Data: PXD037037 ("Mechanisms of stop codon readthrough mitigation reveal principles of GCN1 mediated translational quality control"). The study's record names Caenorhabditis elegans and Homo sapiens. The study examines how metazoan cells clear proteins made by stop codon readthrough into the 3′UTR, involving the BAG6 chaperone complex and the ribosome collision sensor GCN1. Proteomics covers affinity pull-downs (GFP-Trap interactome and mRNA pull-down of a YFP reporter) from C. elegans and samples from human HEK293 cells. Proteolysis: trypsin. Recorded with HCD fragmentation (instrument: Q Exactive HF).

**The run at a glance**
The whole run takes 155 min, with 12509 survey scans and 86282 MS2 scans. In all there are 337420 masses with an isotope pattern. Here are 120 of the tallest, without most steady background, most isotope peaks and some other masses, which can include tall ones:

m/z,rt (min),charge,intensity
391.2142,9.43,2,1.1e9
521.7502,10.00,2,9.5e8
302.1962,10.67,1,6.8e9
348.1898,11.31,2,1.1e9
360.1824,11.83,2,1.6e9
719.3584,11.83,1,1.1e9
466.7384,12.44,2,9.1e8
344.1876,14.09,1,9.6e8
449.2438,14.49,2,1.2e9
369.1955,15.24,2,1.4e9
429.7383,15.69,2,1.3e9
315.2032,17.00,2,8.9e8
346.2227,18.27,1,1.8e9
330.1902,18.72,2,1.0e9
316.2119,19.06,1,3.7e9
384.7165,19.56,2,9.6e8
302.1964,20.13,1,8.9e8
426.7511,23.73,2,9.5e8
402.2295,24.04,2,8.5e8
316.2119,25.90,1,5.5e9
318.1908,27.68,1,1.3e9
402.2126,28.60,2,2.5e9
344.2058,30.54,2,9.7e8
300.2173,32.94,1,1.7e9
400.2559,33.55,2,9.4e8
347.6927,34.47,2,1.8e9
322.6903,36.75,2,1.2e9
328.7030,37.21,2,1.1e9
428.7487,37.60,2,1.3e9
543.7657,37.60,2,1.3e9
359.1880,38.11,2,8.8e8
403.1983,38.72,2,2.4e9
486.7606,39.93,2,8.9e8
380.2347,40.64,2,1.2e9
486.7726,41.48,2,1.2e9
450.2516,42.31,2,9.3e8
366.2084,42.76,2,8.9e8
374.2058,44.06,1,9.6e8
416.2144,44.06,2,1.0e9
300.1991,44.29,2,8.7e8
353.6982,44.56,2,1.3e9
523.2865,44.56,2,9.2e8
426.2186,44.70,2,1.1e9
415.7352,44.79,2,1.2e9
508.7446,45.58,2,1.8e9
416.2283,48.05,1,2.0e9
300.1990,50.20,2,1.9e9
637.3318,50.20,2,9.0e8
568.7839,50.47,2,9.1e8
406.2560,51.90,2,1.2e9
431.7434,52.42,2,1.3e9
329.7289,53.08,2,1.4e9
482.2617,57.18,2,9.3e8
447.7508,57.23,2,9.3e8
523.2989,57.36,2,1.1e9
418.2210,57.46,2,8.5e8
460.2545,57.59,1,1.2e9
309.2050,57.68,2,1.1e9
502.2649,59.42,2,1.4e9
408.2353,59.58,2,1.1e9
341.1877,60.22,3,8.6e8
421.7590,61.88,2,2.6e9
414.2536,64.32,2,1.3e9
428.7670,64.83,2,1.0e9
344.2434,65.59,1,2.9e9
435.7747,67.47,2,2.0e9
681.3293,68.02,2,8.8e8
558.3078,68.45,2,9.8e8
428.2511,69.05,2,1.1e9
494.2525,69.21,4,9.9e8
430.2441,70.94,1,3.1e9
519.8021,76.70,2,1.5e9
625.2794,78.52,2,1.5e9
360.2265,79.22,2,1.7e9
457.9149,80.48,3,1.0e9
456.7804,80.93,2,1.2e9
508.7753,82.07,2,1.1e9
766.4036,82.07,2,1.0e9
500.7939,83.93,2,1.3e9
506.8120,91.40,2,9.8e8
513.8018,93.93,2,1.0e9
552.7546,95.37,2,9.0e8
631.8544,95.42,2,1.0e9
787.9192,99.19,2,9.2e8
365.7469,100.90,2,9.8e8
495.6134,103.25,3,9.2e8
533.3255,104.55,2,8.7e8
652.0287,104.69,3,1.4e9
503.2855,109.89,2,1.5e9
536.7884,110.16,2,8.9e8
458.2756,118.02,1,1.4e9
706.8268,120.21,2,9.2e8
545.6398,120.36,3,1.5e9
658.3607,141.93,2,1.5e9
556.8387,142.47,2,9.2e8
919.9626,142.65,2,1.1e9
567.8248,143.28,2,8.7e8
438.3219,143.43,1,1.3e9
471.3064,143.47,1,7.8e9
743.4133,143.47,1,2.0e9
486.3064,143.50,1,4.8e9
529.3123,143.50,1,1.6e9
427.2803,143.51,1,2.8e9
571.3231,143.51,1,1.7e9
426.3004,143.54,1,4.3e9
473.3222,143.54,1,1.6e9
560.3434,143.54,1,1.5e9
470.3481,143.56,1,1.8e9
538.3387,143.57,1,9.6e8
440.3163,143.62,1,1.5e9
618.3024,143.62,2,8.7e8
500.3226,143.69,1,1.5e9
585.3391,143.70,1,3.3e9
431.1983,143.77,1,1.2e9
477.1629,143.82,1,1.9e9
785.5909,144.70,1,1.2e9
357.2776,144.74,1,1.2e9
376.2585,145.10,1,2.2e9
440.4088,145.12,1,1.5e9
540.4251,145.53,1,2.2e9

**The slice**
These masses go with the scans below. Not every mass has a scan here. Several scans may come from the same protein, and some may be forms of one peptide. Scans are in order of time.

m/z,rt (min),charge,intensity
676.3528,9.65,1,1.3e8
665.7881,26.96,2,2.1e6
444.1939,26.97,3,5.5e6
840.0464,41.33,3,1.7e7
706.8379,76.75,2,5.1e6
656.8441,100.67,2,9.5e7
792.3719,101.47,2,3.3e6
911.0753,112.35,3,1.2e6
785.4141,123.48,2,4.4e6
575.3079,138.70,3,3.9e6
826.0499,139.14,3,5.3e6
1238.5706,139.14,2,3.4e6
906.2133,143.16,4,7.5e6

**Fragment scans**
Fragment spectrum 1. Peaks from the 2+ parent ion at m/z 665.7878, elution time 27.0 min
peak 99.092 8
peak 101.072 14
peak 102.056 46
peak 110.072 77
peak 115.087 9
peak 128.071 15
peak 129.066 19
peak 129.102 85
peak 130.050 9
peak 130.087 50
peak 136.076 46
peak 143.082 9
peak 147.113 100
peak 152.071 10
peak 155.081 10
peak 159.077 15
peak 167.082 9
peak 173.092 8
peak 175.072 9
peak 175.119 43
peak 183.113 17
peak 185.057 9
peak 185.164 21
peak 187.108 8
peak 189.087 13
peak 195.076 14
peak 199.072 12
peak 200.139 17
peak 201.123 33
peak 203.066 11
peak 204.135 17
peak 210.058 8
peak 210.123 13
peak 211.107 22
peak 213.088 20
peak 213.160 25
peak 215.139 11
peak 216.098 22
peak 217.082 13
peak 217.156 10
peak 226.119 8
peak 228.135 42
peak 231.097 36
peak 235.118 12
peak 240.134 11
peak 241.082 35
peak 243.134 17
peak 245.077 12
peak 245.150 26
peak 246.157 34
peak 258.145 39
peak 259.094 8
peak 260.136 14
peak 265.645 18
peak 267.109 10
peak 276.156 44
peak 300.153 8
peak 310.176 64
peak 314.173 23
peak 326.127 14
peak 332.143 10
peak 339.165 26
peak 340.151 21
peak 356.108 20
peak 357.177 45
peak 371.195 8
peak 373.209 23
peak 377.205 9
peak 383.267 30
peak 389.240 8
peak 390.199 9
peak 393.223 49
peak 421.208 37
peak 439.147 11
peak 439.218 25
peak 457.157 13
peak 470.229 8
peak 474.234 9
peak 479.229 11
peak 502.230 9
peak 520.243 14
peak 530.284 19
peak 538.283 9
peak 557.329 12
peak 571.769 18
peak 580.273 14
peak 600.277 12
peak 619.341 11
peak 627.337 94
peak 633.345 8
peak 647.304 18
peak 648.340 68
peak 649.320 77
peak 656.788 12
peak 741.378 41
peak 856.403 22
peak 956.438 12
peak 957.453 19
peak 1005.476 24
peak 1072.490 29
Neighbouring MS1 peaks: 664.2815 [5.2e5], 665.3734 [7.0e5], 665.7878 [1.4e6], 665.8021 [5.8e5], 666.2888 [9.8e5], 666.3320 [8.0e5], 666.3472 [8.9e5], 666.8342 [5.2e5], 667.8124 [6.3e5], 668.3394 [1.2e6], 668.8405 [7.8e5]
Explained peaks:
y1	175.119
y2	246.157
y3	393.223
y4	530.284
y5	627.337
y5²⁺	314.173
y6	741.378
y6²⁺	371.195
y7	856.403
y8	957.453
y8²⁺	479.229
y9	1072.490
b2	259.094
y8-H2O²⁺	470.229
b2-H2O	241.082
b3-H2O	356.108
b4-H2O	457.157
a1	102.056
a2	231.097
p-H2O²⁺	656.788
immonium H	110.072
Candidates, best first:
1. EEDTDNPHFAR (99%)
Protein: Nuclear Pore complex Protein (npp-3, Q21436)

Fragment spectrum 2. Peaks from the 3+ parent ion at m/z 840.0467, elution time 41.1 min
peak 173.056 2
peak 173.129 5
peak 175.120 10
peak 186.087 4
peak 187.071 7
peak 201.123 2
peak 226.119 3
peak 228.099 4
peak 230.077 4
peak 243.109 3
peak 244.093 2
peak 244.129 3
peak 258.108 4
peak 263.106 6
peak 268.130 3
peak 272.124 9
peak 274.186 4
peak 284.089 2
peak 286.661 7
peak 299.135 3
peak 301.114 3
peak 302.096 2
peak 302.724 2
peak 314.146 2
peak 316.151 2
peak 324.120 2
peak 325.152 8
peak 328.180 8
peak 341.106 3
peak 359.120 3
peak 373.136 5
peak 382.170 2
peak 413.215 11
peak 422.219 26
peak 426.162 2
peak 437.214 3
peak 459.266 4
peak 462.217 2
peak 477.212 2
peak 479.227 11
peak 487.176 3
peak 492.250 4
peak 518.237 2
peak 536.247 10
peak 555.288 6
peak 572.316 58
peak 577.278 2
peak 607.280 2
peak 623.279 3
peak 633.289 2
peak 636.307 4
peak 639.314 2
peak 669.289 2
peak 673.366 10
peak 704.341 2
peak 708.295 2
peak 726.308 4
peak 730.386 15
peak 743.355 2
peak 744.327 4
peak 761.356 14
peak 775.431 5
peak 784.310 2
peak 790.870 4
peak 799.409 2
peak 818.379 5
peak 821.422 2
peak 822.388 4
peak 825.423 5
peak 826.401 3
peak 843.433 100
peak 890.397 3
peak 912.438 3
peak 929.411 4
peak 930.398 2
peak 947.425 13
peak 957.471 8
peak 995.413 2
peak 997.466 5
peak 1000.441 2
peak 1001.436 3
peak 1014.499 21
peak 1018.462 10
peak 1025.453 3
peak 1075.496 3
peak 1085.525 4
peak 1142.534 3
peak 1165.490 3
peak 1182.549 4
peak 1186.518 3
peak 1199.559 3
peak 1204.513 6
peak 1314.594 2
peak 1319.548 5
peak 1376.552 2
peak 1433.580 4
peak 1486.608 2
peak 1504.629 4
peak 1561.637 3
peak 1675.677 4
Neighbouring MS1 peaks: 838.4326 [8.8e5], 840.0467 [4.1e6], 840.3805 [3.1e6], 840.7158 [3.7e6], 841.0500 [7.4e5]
Explained peaks:
y1	175.120
y2	274.186
y4	459.266
y5	572.316
y5²⁺	286.661
y6	673.366
y7	730.386
y8	843.433
y8²⁺	422.219
y9	957.471
y10	1014.499
y11	1085.525
y12	1142.534
y13	1199.559
y14	1314.594
y26²⁺	1182.549
b3	268.130
b4	325.152
b6	479.227
b7	536.247
b8	633.289
b9	761.356
b10	818.379
b11	947.425
b12	1018.462
b13	1075.496
b14	1204.513
b15	1319.548
b16	1376.552
b17	1433.580
b18	1504.629
b19	1561.637
b20	1675.677
y5-NH3	555.288
y6-H2O²⁺	328.180
y8-H2O	825.423
y8-NH3	826.401
y8-H2O²⁺	413.215
y10-NH3	997.466
b7-H2O	518.237
b9-H2O	743.355
b9-NH3	744.327
b11-H2O	929.411
b11-NH3	930.398
b12-H2O	1000.441
b12-NH3	1001.436
b14-H2O	1186.518
b18-H2O	1486.608
internal DG	173.056
internal QG	186.087
internal GE	187.071
internal PQ	226.119
internal NP[Oxidation]	228.099
internal DGG	230.077
internal AGN	243.109
internal GEA	258.108
internal P[Oxidation]GT	272.124
internal GED-H2O	284.089
internal P[Oxidation]GQ	299.135
internal DGGA	301.114
internal GED	302.096
internal GEDG	359.120
internal AGED	373.136
internal P[Oxidation]GPGG	382.170
internal PGGPQ	437.214
Candidates, best first:
1. GPP[Oxidation]GPGGPQGEAGEDGGAGNP[Oxidation]GTP[Oxidation]GQVR (65%)
Protein: Nematode cuticle collagen N-terminal domain-containing protein (col-20, P91249), if the peptide is right

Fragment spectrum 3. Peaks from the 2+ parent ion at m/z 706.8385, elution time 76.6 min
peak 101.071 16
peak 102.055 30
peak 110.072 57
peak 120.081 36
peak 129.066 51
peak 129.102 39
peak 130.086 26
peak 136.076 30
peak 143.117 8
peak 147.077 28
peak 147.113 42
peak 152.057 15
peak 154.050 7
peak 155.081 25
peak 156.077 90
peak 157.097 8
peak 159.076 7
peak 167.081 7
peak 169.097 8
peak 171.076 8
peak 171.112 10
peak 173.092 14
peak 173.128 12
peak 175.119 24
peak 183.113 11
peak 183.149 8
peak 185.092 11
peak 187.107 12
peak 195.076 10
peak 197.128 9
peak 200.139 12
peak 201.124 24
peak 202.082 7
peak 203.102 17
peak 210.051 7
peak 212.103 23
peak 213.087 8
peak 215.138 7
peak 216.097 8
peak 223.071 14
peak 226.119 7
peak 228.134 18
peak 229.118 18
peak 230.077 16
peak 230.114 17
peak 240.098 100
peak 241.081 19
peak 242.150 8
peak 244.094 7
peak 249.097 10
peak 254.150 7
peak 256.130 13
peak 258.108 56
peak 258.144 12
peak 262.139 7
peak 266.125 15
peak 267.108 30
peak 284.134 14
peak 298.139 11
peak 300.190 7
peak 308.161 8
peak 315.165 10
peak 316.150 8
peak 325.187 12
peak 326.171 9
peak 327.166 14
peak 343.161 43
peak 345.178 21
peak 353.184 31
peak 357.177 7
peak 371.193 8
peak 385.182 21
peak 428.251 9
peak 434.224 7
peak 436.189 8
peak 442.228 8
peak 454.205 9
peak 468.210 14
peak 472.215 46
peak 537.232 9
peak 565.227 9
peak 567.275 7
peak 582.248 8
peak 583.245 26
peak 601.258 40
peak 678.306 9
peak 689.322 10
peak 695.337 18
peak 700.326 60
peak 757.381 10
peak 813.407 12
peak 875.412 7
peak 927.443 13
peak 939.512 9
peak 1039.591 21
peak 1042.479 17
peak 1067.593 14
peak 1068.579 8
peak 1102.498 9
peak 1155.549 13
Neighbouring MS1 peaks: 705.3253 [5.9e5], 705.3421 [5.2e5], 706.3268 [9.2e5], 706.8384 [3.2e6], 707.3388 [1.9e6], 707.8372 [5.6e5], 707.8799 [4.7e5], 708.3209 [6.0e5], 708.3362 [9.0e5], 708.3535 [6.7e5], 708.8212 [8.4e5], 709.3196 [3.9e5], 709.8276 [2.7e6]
Explained peaks:
y1	156.077
y2	284.134
y3	385.182
y4	472.215
y5	601.258
y6	700.326
y7	813.407
y8	927.443
y9	1042.479
b2	258.108
b3	371.193
y2-H2O	266.125
y2-NH3	267.108
y4-H2O	454.205
b2-H2O	240.098
b2-NH3	241.081
b3-H2O	353.184
b4-H2O	468.210
b5-H2O	582.248
b6-H2O	695.337
a1	102.055
a2	230.114
internal NI-CO	200.139
internal LD-CO	201.124
internal DN-CO	202.082
internal NI	228.134
internal LD	229.118
internal DN	230.077
internal QL	242.150
internal VES-H2O	298.139
internal VES	316.150
internal LDN	343.161
internal QLD	357.177
internal DNIV	442.228
immonium Q	101.071
immonium H	110.072
Candidates, best first:
1. EQLDNIVESTQH (99%)
Protein: Late endosomal/lysosomal adaptor and MAPK and MTOR activator 1 (CELE_Y45G5AL.1, Q8WTM0)

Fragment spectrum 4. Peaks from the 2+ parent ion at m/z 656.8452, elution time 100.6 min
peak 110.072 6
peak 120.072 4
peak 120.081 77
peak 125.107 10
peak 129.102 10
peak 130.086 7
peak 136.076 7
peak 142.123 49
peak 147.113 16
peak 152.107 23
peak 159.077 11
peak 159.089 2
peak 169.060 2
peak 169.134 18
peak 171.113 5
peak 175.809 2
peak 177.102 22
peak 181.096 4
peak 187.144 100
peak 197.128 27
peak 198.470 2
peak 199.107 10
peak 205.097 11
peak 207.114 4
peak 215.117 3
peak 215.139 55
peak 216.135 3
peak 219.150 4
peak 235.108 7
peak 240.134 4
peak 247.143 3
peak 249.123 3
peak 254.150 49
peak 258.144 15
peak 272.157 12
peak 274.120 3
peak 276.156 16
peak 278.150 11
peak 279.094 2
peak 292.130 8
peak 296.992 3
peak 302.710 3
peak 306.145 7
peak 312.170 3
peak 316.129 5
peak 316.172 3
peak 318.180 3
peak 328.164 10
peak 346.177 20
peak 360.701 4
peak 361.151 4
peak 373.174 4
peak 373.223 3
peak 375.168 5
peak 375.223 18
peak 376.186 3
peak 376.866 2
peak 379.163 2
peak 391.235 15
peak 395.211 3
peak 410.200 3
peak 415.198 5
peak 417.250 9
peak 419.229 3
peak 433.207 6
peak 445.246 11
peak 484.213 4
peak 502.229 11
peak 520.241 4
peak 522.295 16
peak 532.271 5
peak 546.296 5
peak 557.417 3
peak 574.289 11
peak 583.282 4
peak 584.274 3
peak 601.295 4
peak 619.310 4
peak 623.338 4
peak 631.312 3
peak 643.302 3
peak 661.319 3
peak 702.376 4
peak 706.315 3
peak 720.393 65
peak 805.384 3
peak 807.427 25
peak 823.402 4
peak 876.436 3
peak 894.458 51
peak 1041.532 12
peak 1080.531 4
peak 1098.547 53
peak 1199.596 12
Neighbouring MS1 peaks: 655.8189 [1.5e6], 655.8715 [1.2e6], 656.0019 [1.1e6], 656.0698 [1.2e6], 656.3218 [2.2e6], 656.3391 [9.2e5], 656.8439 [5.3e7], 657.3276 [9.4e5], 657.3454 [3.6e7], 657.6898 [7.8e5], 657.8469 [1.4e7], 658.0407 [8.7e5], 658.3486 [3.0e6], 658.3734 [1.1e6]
Explained peaks:
y1	147.113
y2	276.156
y3	375.223
y4	522.295
y5	623.338
y6	720.393
y6²⁺	360.701
y7	807.427
y8	894.458
y9	1041.532
y10	1098.547
y11	1199.596
b2	215.139
b3	272.157
b4	419.229
y1-H2O	129.102
y1-NH3	130.086
y2-H2O	258.144
y6-H2O	702.376
y7-H2O²⁺	395.211
y10-H2O	1080.531
b2-H2O	197.128
b3-H2O	254.150
a2	187.144
a4	391.235
internal TG	159.077
internal PT-CO	171.113
internal GF-CO	177.102
internal PT-H2O	181.096
internal PT	199.107
internal GF	205.097
internal FS-CO	207.114
internal FV-CO	219.150
internal FS	235.108
internal FV	247.143
internal TF	249.123
internal GFS-H2O	274.120
internal GFS	292.130
internal TGF	306.145
internal PTF-H2O	328.164
internal PTF	346.177
internal SSPT	373.174
internal FVE	376.186
internal GFSS	379.163
internal SPTF	433.207
internal PTFV	445.246
internal PTFVE	574.289
immonium F	120.081
Candidates, best first:
1. LTGFSSPTFVEK (99%)
Protein: Disorganized muscle protein 1 (dim-1, Q18066)

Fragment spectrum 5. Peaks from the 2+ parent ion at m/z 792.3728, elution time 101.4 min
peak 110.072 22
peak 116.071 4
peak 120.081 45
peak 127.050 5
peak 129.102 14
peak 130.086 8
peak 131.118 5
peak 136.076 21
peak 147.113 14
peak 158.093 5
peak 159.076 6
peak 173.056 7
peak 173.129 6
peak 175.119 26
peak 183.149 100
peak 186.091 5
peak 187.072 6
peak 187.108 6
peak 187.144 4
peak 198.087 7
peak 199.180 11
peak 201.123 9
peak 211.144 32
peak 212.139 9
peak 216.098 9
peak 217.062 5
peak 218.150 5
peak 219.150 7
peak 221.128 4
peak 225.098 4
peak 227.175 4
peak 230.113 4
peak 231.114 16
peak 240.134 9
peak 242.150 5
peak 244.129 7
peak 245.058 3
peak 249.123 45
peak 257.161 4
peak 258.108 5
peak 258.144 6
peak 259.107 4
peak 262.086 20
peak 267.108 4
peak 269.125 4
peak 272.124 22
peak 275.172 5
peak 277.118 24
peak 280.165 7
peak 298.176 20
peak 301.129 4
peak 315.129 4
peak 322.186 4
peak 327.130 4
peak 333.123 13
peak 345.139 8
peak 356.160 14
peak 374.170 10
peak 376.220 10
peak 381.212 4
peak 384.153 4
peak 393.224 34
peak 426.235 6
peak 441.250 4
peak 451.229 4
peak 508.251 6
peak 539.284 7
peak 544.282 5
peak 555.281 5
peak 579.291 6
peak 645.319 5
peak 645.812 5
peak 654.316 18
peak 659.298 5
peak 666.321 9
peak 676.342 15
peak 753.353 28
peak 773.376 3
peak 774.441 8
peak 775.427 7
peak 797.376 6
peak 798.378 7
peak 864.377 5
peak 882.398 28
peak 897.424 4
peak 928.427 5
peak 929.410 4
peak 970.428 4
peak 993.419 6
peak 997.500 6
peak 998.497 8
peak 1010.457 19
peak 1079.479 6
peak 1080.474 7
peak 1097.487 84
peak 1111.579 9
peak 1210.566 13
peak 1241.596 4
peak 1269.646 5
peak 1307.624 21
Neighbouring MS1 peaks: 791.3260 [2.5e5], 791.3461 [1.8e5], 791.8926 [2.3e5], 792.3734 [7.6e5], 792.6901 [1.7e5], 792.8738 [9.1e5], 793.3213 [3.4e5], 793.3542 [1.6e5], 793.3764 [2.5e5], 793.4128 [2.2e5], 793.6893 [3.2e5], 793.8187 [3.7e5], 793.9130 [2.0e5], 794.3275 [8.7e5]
Explained peaks:
y1	175.119
y2	322.186
y3	393.224
y4	508.251
y5	579.291
y6	666.321
y7	753.353
y8	882.398
y9	1010.457
y10	1097.487
y11	1210.566
y12	1307.624
y12²⁺	654.316
b2	277.118
b3	374.170
y1-NH3	158.093
y8-H2O	864.377
y9-NH3	993.419
y10-H2O	1079.479
b2-H2O	259.107
b3-H2O	356.160
a2	249.123
internal SA	159.076
internal IS-CO	173.129
internal PI-CO	183.149
internal AD	187.072
internal SQ-H2O	198.087
internal IS	201.123
internal PI	211.144
internal SQ	216.098
internal QE-CO	230.113
internal QE	258.108
internal PIS-H2O	280.165
internal PIS	298.176
internal SQE-H2O	327.130
internal SQE	345.139
internal PISQ	426.235
internal PISQE	555.281
immonium F	120.081
y10-H2O M+1	1080.474
Candidates, best first:
1. EFPISQESSADAFR (99%)
Protein: Large ribosomal subunit protein mL44 (mrpl-44, P34384)

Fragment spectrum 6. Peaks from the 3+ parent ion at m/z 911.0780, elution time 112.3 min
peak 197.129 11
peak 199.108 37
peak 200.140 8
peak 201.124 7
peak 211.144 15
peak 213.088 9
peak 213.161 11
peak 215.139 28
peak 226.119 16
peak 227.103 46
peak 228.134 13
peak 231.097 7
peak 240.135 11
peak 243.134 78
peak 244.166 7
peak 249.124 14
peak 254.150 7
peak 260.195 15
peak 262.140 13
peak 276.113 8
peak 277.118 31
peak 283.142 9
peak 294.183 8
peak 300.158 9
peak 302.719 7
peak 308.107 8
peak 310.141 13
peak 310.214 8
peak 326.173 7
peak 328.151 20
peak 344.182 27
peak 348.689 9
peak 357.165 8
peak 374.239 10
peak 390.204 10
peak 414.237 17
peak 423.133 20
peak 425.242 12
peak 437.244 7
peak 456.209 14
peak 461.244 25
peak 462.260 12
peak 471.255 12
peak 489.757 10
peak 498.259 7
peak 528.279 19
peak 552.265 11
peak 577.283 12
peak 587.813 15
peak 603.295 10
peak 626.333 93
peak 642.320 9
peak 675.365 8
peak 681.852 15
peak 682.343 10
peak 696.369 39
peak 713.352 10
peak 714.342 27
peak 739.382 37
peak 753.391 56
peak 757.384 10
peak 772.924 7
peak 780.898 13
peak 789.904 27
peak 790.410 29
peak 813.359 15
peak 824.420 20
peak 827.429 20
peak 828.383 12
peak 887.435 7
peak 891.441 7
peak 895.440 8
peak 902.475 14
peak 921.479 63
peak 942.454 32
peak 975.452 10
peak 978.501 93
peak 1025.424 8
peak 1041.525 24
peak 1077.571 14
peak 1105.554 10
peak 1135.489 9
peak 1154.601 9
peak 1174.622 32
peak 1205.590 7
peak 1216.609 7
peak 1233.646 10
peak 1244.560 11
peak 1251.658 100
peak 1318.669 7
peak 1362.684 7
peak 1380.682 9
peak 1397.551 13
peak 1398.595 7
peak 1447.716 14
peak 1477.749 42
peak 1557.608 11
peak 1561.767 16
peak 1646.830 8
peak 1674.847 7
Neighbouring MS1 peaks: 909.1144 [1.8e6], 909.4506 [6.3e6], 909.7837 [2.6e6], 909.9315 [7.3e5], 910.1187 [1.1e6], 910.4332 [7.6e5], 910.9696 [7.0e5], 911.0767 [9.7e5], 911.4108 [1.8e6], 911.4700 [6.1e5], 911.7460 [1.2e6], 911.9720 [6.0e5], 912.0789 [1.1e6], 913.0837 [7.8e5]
Explained peaks:
y2	244.166
y4	414.237
y5	471.255
y6	528.279
y7²⁺	300.158
y8	696.369
y8²⁺	348.689
y9	753.391
y10	824.420
y11	921.479
y11²⁺	461.244
y12	978.501
y12²⁺	489.757
y13	1077.571
y14	1174.622
y14²⁺	587.813
b6	642.320
b7	713.352
b8	828.383
b9	975.452
b10	1135.489
b12	1397.551
b13	1557.608
y4-NH3²⁺	199.108
b4-NH3²⁺	227.103
internal GPA	226.119
internal PVG	254.150
internal GPAG	283.142
internal DFC[Carbamidomethyl]	423.133
internal PTAAD	456.209
Candidates, best first:
1. DEKPTAADFC[Carbamidomethyl]FDC[Carbamidomethyl]PVGPAGPAGGP[Oxidation]GPK (70%)
Protein: Nematode cuticle collagen N-terminal domain-containing protein (col-20, P91249), if the peptide is right

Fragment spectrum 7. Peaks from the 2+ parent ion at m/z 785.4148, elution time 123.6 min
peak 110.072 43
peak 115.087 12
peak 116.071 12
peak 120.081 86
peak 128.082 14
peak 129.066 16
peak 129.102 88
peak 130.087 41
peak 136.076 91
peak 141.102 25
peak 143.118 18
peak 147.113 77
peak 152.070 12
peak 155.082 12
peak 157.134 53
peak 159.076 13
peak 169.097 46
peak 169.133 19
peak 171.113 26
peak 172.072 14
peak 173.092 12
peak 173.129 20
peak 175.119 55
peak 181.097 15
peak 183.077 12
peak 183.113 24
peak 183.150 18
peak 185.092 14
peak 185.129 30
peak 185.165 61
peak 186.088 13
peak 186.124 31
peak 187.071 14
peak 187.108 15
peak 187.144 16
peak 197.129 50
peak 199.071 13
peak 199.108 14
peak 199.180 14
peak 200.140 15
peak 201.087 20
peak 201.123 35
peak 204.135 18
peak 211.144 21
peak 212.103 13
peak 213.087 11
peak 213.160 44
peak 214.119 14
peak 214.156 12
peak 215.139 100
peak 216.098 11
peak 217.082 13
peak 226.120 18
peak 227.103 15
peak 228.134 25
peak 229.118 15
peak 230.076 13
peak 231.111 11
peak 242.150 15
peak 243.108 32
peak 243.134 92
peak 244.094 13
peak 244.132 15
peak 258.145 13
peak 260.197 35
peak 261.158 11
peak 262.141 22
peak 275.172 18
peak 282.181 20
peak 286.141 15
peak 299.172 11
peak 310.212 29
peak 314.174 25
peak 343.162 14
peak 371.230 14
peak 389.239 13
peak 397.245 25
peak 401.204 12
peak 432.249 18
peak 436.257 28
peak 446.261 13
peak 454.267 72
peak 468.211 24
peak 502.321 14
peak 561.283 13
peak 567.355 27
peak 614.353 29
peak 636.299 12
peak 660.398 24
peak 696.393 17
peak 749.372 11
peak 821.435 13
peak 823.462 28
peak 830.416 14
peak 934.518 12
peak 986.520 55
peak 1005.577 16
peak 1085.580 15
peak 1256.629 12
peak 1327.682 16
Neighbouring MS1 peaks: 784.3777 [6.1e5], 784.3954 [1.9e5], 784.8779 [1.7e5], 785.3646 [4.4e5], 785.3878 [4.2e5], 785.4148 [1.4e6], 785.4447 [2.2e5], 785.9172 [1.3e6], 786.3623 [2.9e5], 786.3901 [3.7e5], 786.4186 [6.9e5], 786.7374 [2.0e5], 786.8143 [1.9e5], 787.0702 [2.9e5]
Explained peaks:
y1	147.113
y2	260.197
y3	389.239
y4	502.321
y6	660.398
y7	823.462
y8	986.520
y9	1085.580
y11	1256.629
y12	1327.682
b2	243.134
b3	314.174
y1-H2O	129.102
y1-NH3	130.087
y3-H2O	371.230
b5-NH3	468.211
a2	215.139
internal AGN	243.108
internal SALE	401.204
immonium Y	136.076
Candidates, best first:
1. LEAGNVYYSALEIK (99%)
Protein: Disorganized muscle protein 1 (dim-1, Q18066)

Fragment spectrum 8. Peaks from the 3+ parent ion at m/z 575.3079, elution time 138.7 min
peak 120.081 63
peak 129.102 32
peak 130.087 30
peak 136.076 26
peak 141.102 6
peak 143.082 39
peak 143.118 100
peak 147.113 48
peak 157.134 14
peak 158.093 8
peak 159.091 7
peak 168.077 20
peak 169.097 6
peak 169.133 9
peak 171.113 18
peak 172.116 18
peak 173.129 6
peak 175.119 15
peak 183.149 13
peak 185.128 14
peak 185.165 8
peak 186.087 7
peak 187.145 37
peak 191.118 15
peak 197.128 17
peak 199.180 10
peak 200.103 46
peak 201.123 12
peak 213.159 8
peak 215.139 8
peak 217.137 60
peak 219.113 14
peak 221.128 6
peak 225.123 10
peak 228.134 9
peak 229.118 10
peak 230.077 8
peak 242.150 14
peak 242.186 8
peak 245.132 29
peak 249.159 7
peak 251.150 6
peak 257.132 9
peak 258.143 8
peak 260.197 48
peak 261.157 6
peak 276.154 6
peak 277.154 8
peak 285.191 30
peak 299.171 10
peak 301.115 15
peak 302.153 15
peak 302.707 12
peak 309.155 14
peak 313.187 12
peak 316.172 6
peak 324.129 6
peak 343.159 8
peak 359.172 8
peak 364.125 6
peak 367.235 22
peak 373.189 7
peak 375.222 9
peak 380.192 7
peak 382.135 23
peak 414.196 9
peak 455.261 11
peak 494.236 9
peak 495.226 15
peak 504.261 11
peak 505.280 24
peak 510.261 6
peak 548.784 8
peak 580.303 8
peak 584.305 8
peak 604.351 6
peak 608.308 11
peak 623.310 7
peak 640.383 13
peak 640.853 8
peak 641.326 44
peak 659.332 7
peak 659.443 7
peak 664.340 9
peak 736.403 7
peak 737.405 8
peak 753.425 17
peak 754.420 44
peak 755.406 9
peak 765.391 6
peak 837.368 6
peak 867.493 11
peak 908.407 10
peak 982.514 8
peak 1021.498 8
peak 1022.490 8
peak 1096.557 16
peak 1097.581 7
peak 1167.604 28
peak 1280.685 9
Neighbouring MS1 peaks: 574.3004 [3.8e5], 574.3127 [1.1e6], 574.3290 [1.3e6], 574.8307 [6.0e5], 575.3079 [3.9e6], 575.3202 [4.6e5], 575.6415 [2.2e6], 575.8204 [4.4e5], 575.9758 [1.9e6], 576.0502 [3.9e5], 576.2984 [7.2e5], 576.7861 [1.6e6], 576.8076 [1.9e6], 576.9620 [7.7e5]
Explained peaks:
y1	147.113
y2	260.197
y3	375.222
y4	504.261
y5	641.326
y7	867.493
y8	982.514
y9	1096.557
y9²⁺	548.784
y10	1167.604
y10²⁺	584.305
y11	1280.685
y11²⁺	640.853
b2	143.082
b3	200.103
b4	313.187
y1-H2O	129.102
y1-NH3	130.087
y2-H2O	242.186
y5-H2O	623.310
y6-H2O	736.403
a4	285.191
internal AGI	242.150
internal LAN	299.171
internal AND	301.115
internal GIM	302.153
internal NDL	343.159
internal HED-H2O	364.125
internal AGIM	373.189
internal IHE	380.192
internal HED	382.135
internal LAND	414.196
Candidates, best first:
1. AAGIMLANDLIHEDLK (99%)
Protein: Nuclear Pore complex Protein (npp-3, Q21436)

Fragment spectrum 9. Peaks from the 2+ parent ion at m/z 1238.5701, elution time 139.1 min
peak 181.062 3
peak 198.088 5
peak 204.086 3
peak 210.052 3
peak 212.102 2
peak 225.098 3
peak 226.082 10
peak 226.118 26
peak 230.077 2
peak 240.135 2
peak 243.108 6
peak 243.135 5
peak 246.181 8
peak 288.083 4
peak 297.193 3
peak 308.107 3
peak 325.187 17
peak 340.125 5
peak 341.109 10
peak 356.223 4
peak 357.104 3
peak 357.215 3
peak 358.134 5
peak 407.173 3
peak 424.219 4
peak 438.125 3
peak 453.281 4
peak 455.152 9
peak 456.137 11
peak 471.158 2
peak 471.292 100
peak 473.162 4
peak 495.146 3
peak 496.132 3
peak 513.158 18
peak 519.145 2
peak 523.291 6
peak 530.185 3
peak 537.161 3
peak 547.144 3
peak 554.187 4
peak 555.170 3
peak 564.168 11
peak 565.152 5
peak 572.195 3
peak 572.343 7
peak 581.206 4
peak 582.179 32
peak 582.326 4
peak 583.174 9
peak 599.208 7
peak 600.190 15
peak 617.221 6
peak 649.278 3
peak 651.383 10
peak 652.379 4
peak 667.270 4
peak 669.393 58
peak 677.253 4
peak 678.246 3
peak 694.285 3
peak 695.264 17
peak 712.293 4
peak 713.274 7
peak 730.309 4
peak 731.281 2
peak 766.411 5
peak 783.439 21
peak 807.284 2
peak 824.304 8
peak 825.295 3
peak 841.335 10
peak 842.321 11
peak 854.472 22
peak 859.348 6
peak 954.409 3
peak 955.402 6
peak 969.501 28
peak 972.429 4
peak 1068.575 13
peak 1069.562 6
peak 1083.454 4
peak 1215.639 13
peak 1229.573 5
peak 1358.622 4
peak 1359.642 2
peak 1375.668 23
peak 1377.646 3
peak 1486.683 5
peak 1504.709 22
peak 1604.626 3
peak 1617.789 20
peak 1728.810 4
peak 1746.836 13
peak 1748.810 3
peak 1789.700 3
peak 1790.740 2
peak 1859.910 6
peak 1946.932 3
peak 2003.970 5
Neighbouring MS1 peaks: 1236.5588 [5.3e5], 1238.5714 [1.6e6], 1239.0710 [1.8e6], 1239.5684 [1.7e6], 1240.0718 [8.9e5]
Explained peaks:
y2	246.181
y4	471.292
y5	572.343
y6	669.393
y7	783.439
y8	854.472
y9	969.501
y10	1068.575
y11	1215.639
y12	1375.668
y13	1504.709
y14	1617.789
y15	1746.836
y16	1859.910
y17	1946.932
y18	2003.970
b2	243.108
b3	358.134
b4	473.162
b5	530.185
b6	617.221
b7	730.309
b8	859.348
b9	972.429
y3-NH3	357.215
y4-H2O	453.281
y6-H2O	651.383
y7-NH3	766.411
y13-H2O	1486.683
y15-H2O	1728.810
b2-H2O	225.098
b2-NH3	226.082
b3-H2O	340.125
b3-NH3	341.109
b4-H2O	455.152
b4-NH3	456.137
b5-NH3	513.158
b6-H2O	599.208
b6-NH3	600.190
b7-H2O	712.293
b7-NH3	713.274
b8-H2O	841.335
b8-NH3	842.321
b9-H2O	954.409
b9-NH3	955.402
b10-H2O	1083.454
b16-NH3	1790.740
p-H2O²⁺	1229.573
internal NP	212.102
internal PQ	226.118
internal ND	230.077
internal LE	243.135
internal DDG	288.083
internal C[Carbamidomethyl]F	308.107
internal PQV	325.187
internal C[Carbamidomethyl]FV	407.173
internal PTPQ	424.219
internal PTPQV	523.291
Candidates, best first:
1. QNDDGSLELEC[Carbamidomethyl]FVDANPTPQVK (99%)
Protein: Disorganized muscle protein 1 (dim-1, Q18066)

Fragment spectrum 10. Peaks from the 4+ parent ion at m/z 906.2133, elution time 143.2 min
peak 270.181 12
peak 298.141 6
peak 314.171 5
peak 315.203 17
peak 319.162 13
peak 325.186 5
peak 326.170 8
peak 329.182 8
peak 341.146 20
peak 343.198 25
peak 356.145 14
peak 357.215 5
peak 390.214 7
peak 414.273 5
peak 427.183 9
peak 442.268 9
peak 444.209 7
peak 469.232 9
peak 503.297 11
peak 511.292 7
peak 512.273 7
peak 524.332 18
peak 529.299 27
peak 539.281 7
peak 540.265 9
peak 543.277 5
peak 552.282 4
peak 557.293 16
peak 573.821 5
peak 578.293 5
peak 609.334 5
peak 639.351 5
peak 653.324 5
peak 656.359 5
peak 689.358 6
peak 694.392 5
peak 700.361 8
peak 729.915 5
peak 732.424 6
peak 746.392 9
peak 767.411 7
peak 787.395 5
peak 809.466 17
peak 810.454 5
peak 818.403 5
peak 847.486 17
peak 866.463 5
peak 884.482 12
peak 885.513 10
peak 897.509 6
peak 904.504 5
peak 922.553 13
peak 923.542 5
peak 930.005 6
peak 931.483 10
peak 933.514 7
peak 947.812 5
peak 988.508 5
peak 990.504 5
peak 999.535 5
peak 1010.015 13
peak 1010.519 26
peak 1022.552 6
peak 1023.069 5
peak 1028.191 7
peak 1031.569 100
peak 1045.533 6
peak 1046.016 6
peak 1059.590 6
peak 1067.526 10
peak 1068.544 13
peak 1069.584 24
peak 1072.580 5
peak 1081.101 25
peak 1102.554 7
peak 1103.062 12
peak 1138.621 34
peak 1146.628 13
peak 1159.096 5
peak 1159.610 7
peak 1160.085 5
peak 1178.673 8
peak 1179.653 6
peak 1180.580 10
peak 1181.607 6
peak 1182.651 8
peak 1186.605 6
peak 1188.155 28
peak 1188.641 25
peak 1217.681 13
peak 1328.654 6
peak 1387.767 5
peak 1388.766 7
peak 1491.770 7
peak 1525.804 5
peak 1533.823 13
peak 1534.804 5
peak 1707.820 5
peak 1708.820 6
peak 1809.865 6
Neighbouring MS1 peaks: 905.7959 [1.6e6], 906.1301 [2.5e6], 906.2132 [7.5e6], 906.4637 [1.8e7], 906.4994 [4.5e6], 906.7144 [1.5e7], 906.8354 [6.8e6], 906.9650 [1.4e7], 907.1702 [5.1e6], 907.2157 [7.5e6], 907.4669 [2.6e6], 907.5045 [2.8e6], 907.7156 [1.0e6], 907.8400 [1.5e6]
Explained peaks:
y4	524.332
y5	639.351
y7	809.466
y8	922.553
y9	1059.590
y10	1146.628
y10²⁺	573.821
y11	1217.681
y11²⁺	609.334
y13	1387.767
y13²⁺	694.392
y14²⁺	729.915
y16²⁺	866.463
y18²⁺	988.508
y19²⁺	1046.016
y20²⁺	1102.554
y21²⁺	1159.096
y24²⁺	1328.654
y27³⁺	990.504
y28³⁺	1028.191
b3	298.141
b4	427.183
b5	540.265
b12²⁺	653.324
a5	512.273
y20²⁺ M+1	1103.062
y13 M+1	1388.766
Candidates, best first:
1. APEELIEAIDSHLLDDEC[Carbamidomethyl]LAGIASHLGIDHLVR (99%)
Protein: Large ribosomal subunit protein mL44 (mrpl-44, P34384)

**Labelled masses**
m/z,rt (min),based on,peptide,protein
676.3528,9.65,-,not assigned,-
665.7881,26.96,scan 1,EEDTDNPHFAR,npp-3
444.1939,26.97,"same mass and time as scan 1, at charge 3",EEDTDNPHFAR,npp-3
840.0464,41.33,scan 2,GPP[Oxidation]GPGGPQGEAGEDGGAGNP[Oxidation]GTP[Oxidation]GQVR (uncertain),"col-20, if the peptide is right"
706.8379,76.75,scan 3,EQLDNIVESTQH,Late endosomal/lysosomal adaptor and MAPK and MTOR activator 1 (Q8WTM0)
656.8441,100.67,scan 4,LTGFSSPTFVEK,dim-1
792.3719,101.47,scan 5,EFPISQESSADAFR,mrpl-44
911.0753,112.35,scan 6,DEKPTAADFC[Carbamidomethyl]FDC[Carbamidomethyl]PVGPAGPAGGP[Oxidation]GPK (uncertain),"col-20, if the peptide is right"
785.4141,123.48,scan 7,LEAGNVYYSALEIK,dim-1
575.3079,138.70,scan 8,AAGIMLANDLIHEDLK,npp-3
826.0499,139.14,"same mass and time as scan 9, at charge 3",QNDDGSLELEC[Carbamidomethyl]FVDANPTPQVK,dim-1
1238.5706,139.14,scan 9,QNDDGSLELEC[Carbamidomethyl]FVDANPTPQVK,dim-1
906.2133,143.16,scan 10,APEELIEAIDSHLLDDEC[Carbamidomethyl]LAGIASHLGIDHLVR,mrpl-44

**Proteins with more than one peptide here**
- Scans 1 and 8: 2 peptides of Nuclear Pore complex Protein (npp-3, Q21436). These scans cover residues 945-955 and 1446-1461 of its 1696 residues.
- Scans 4, 7 and 9: 3 peptides of Disorganized muscle protein 1 (dim-1, Q18066). These scans cover residues 333-354, 416-427 and 479-492 of its 640 residues.
- Scans 5 and 10: 2 peptides of Large ribosomal subunit protein mL44 (mrpl-44, P34384). These scans cover residues 137-169 and 172-185 of its 394 residues.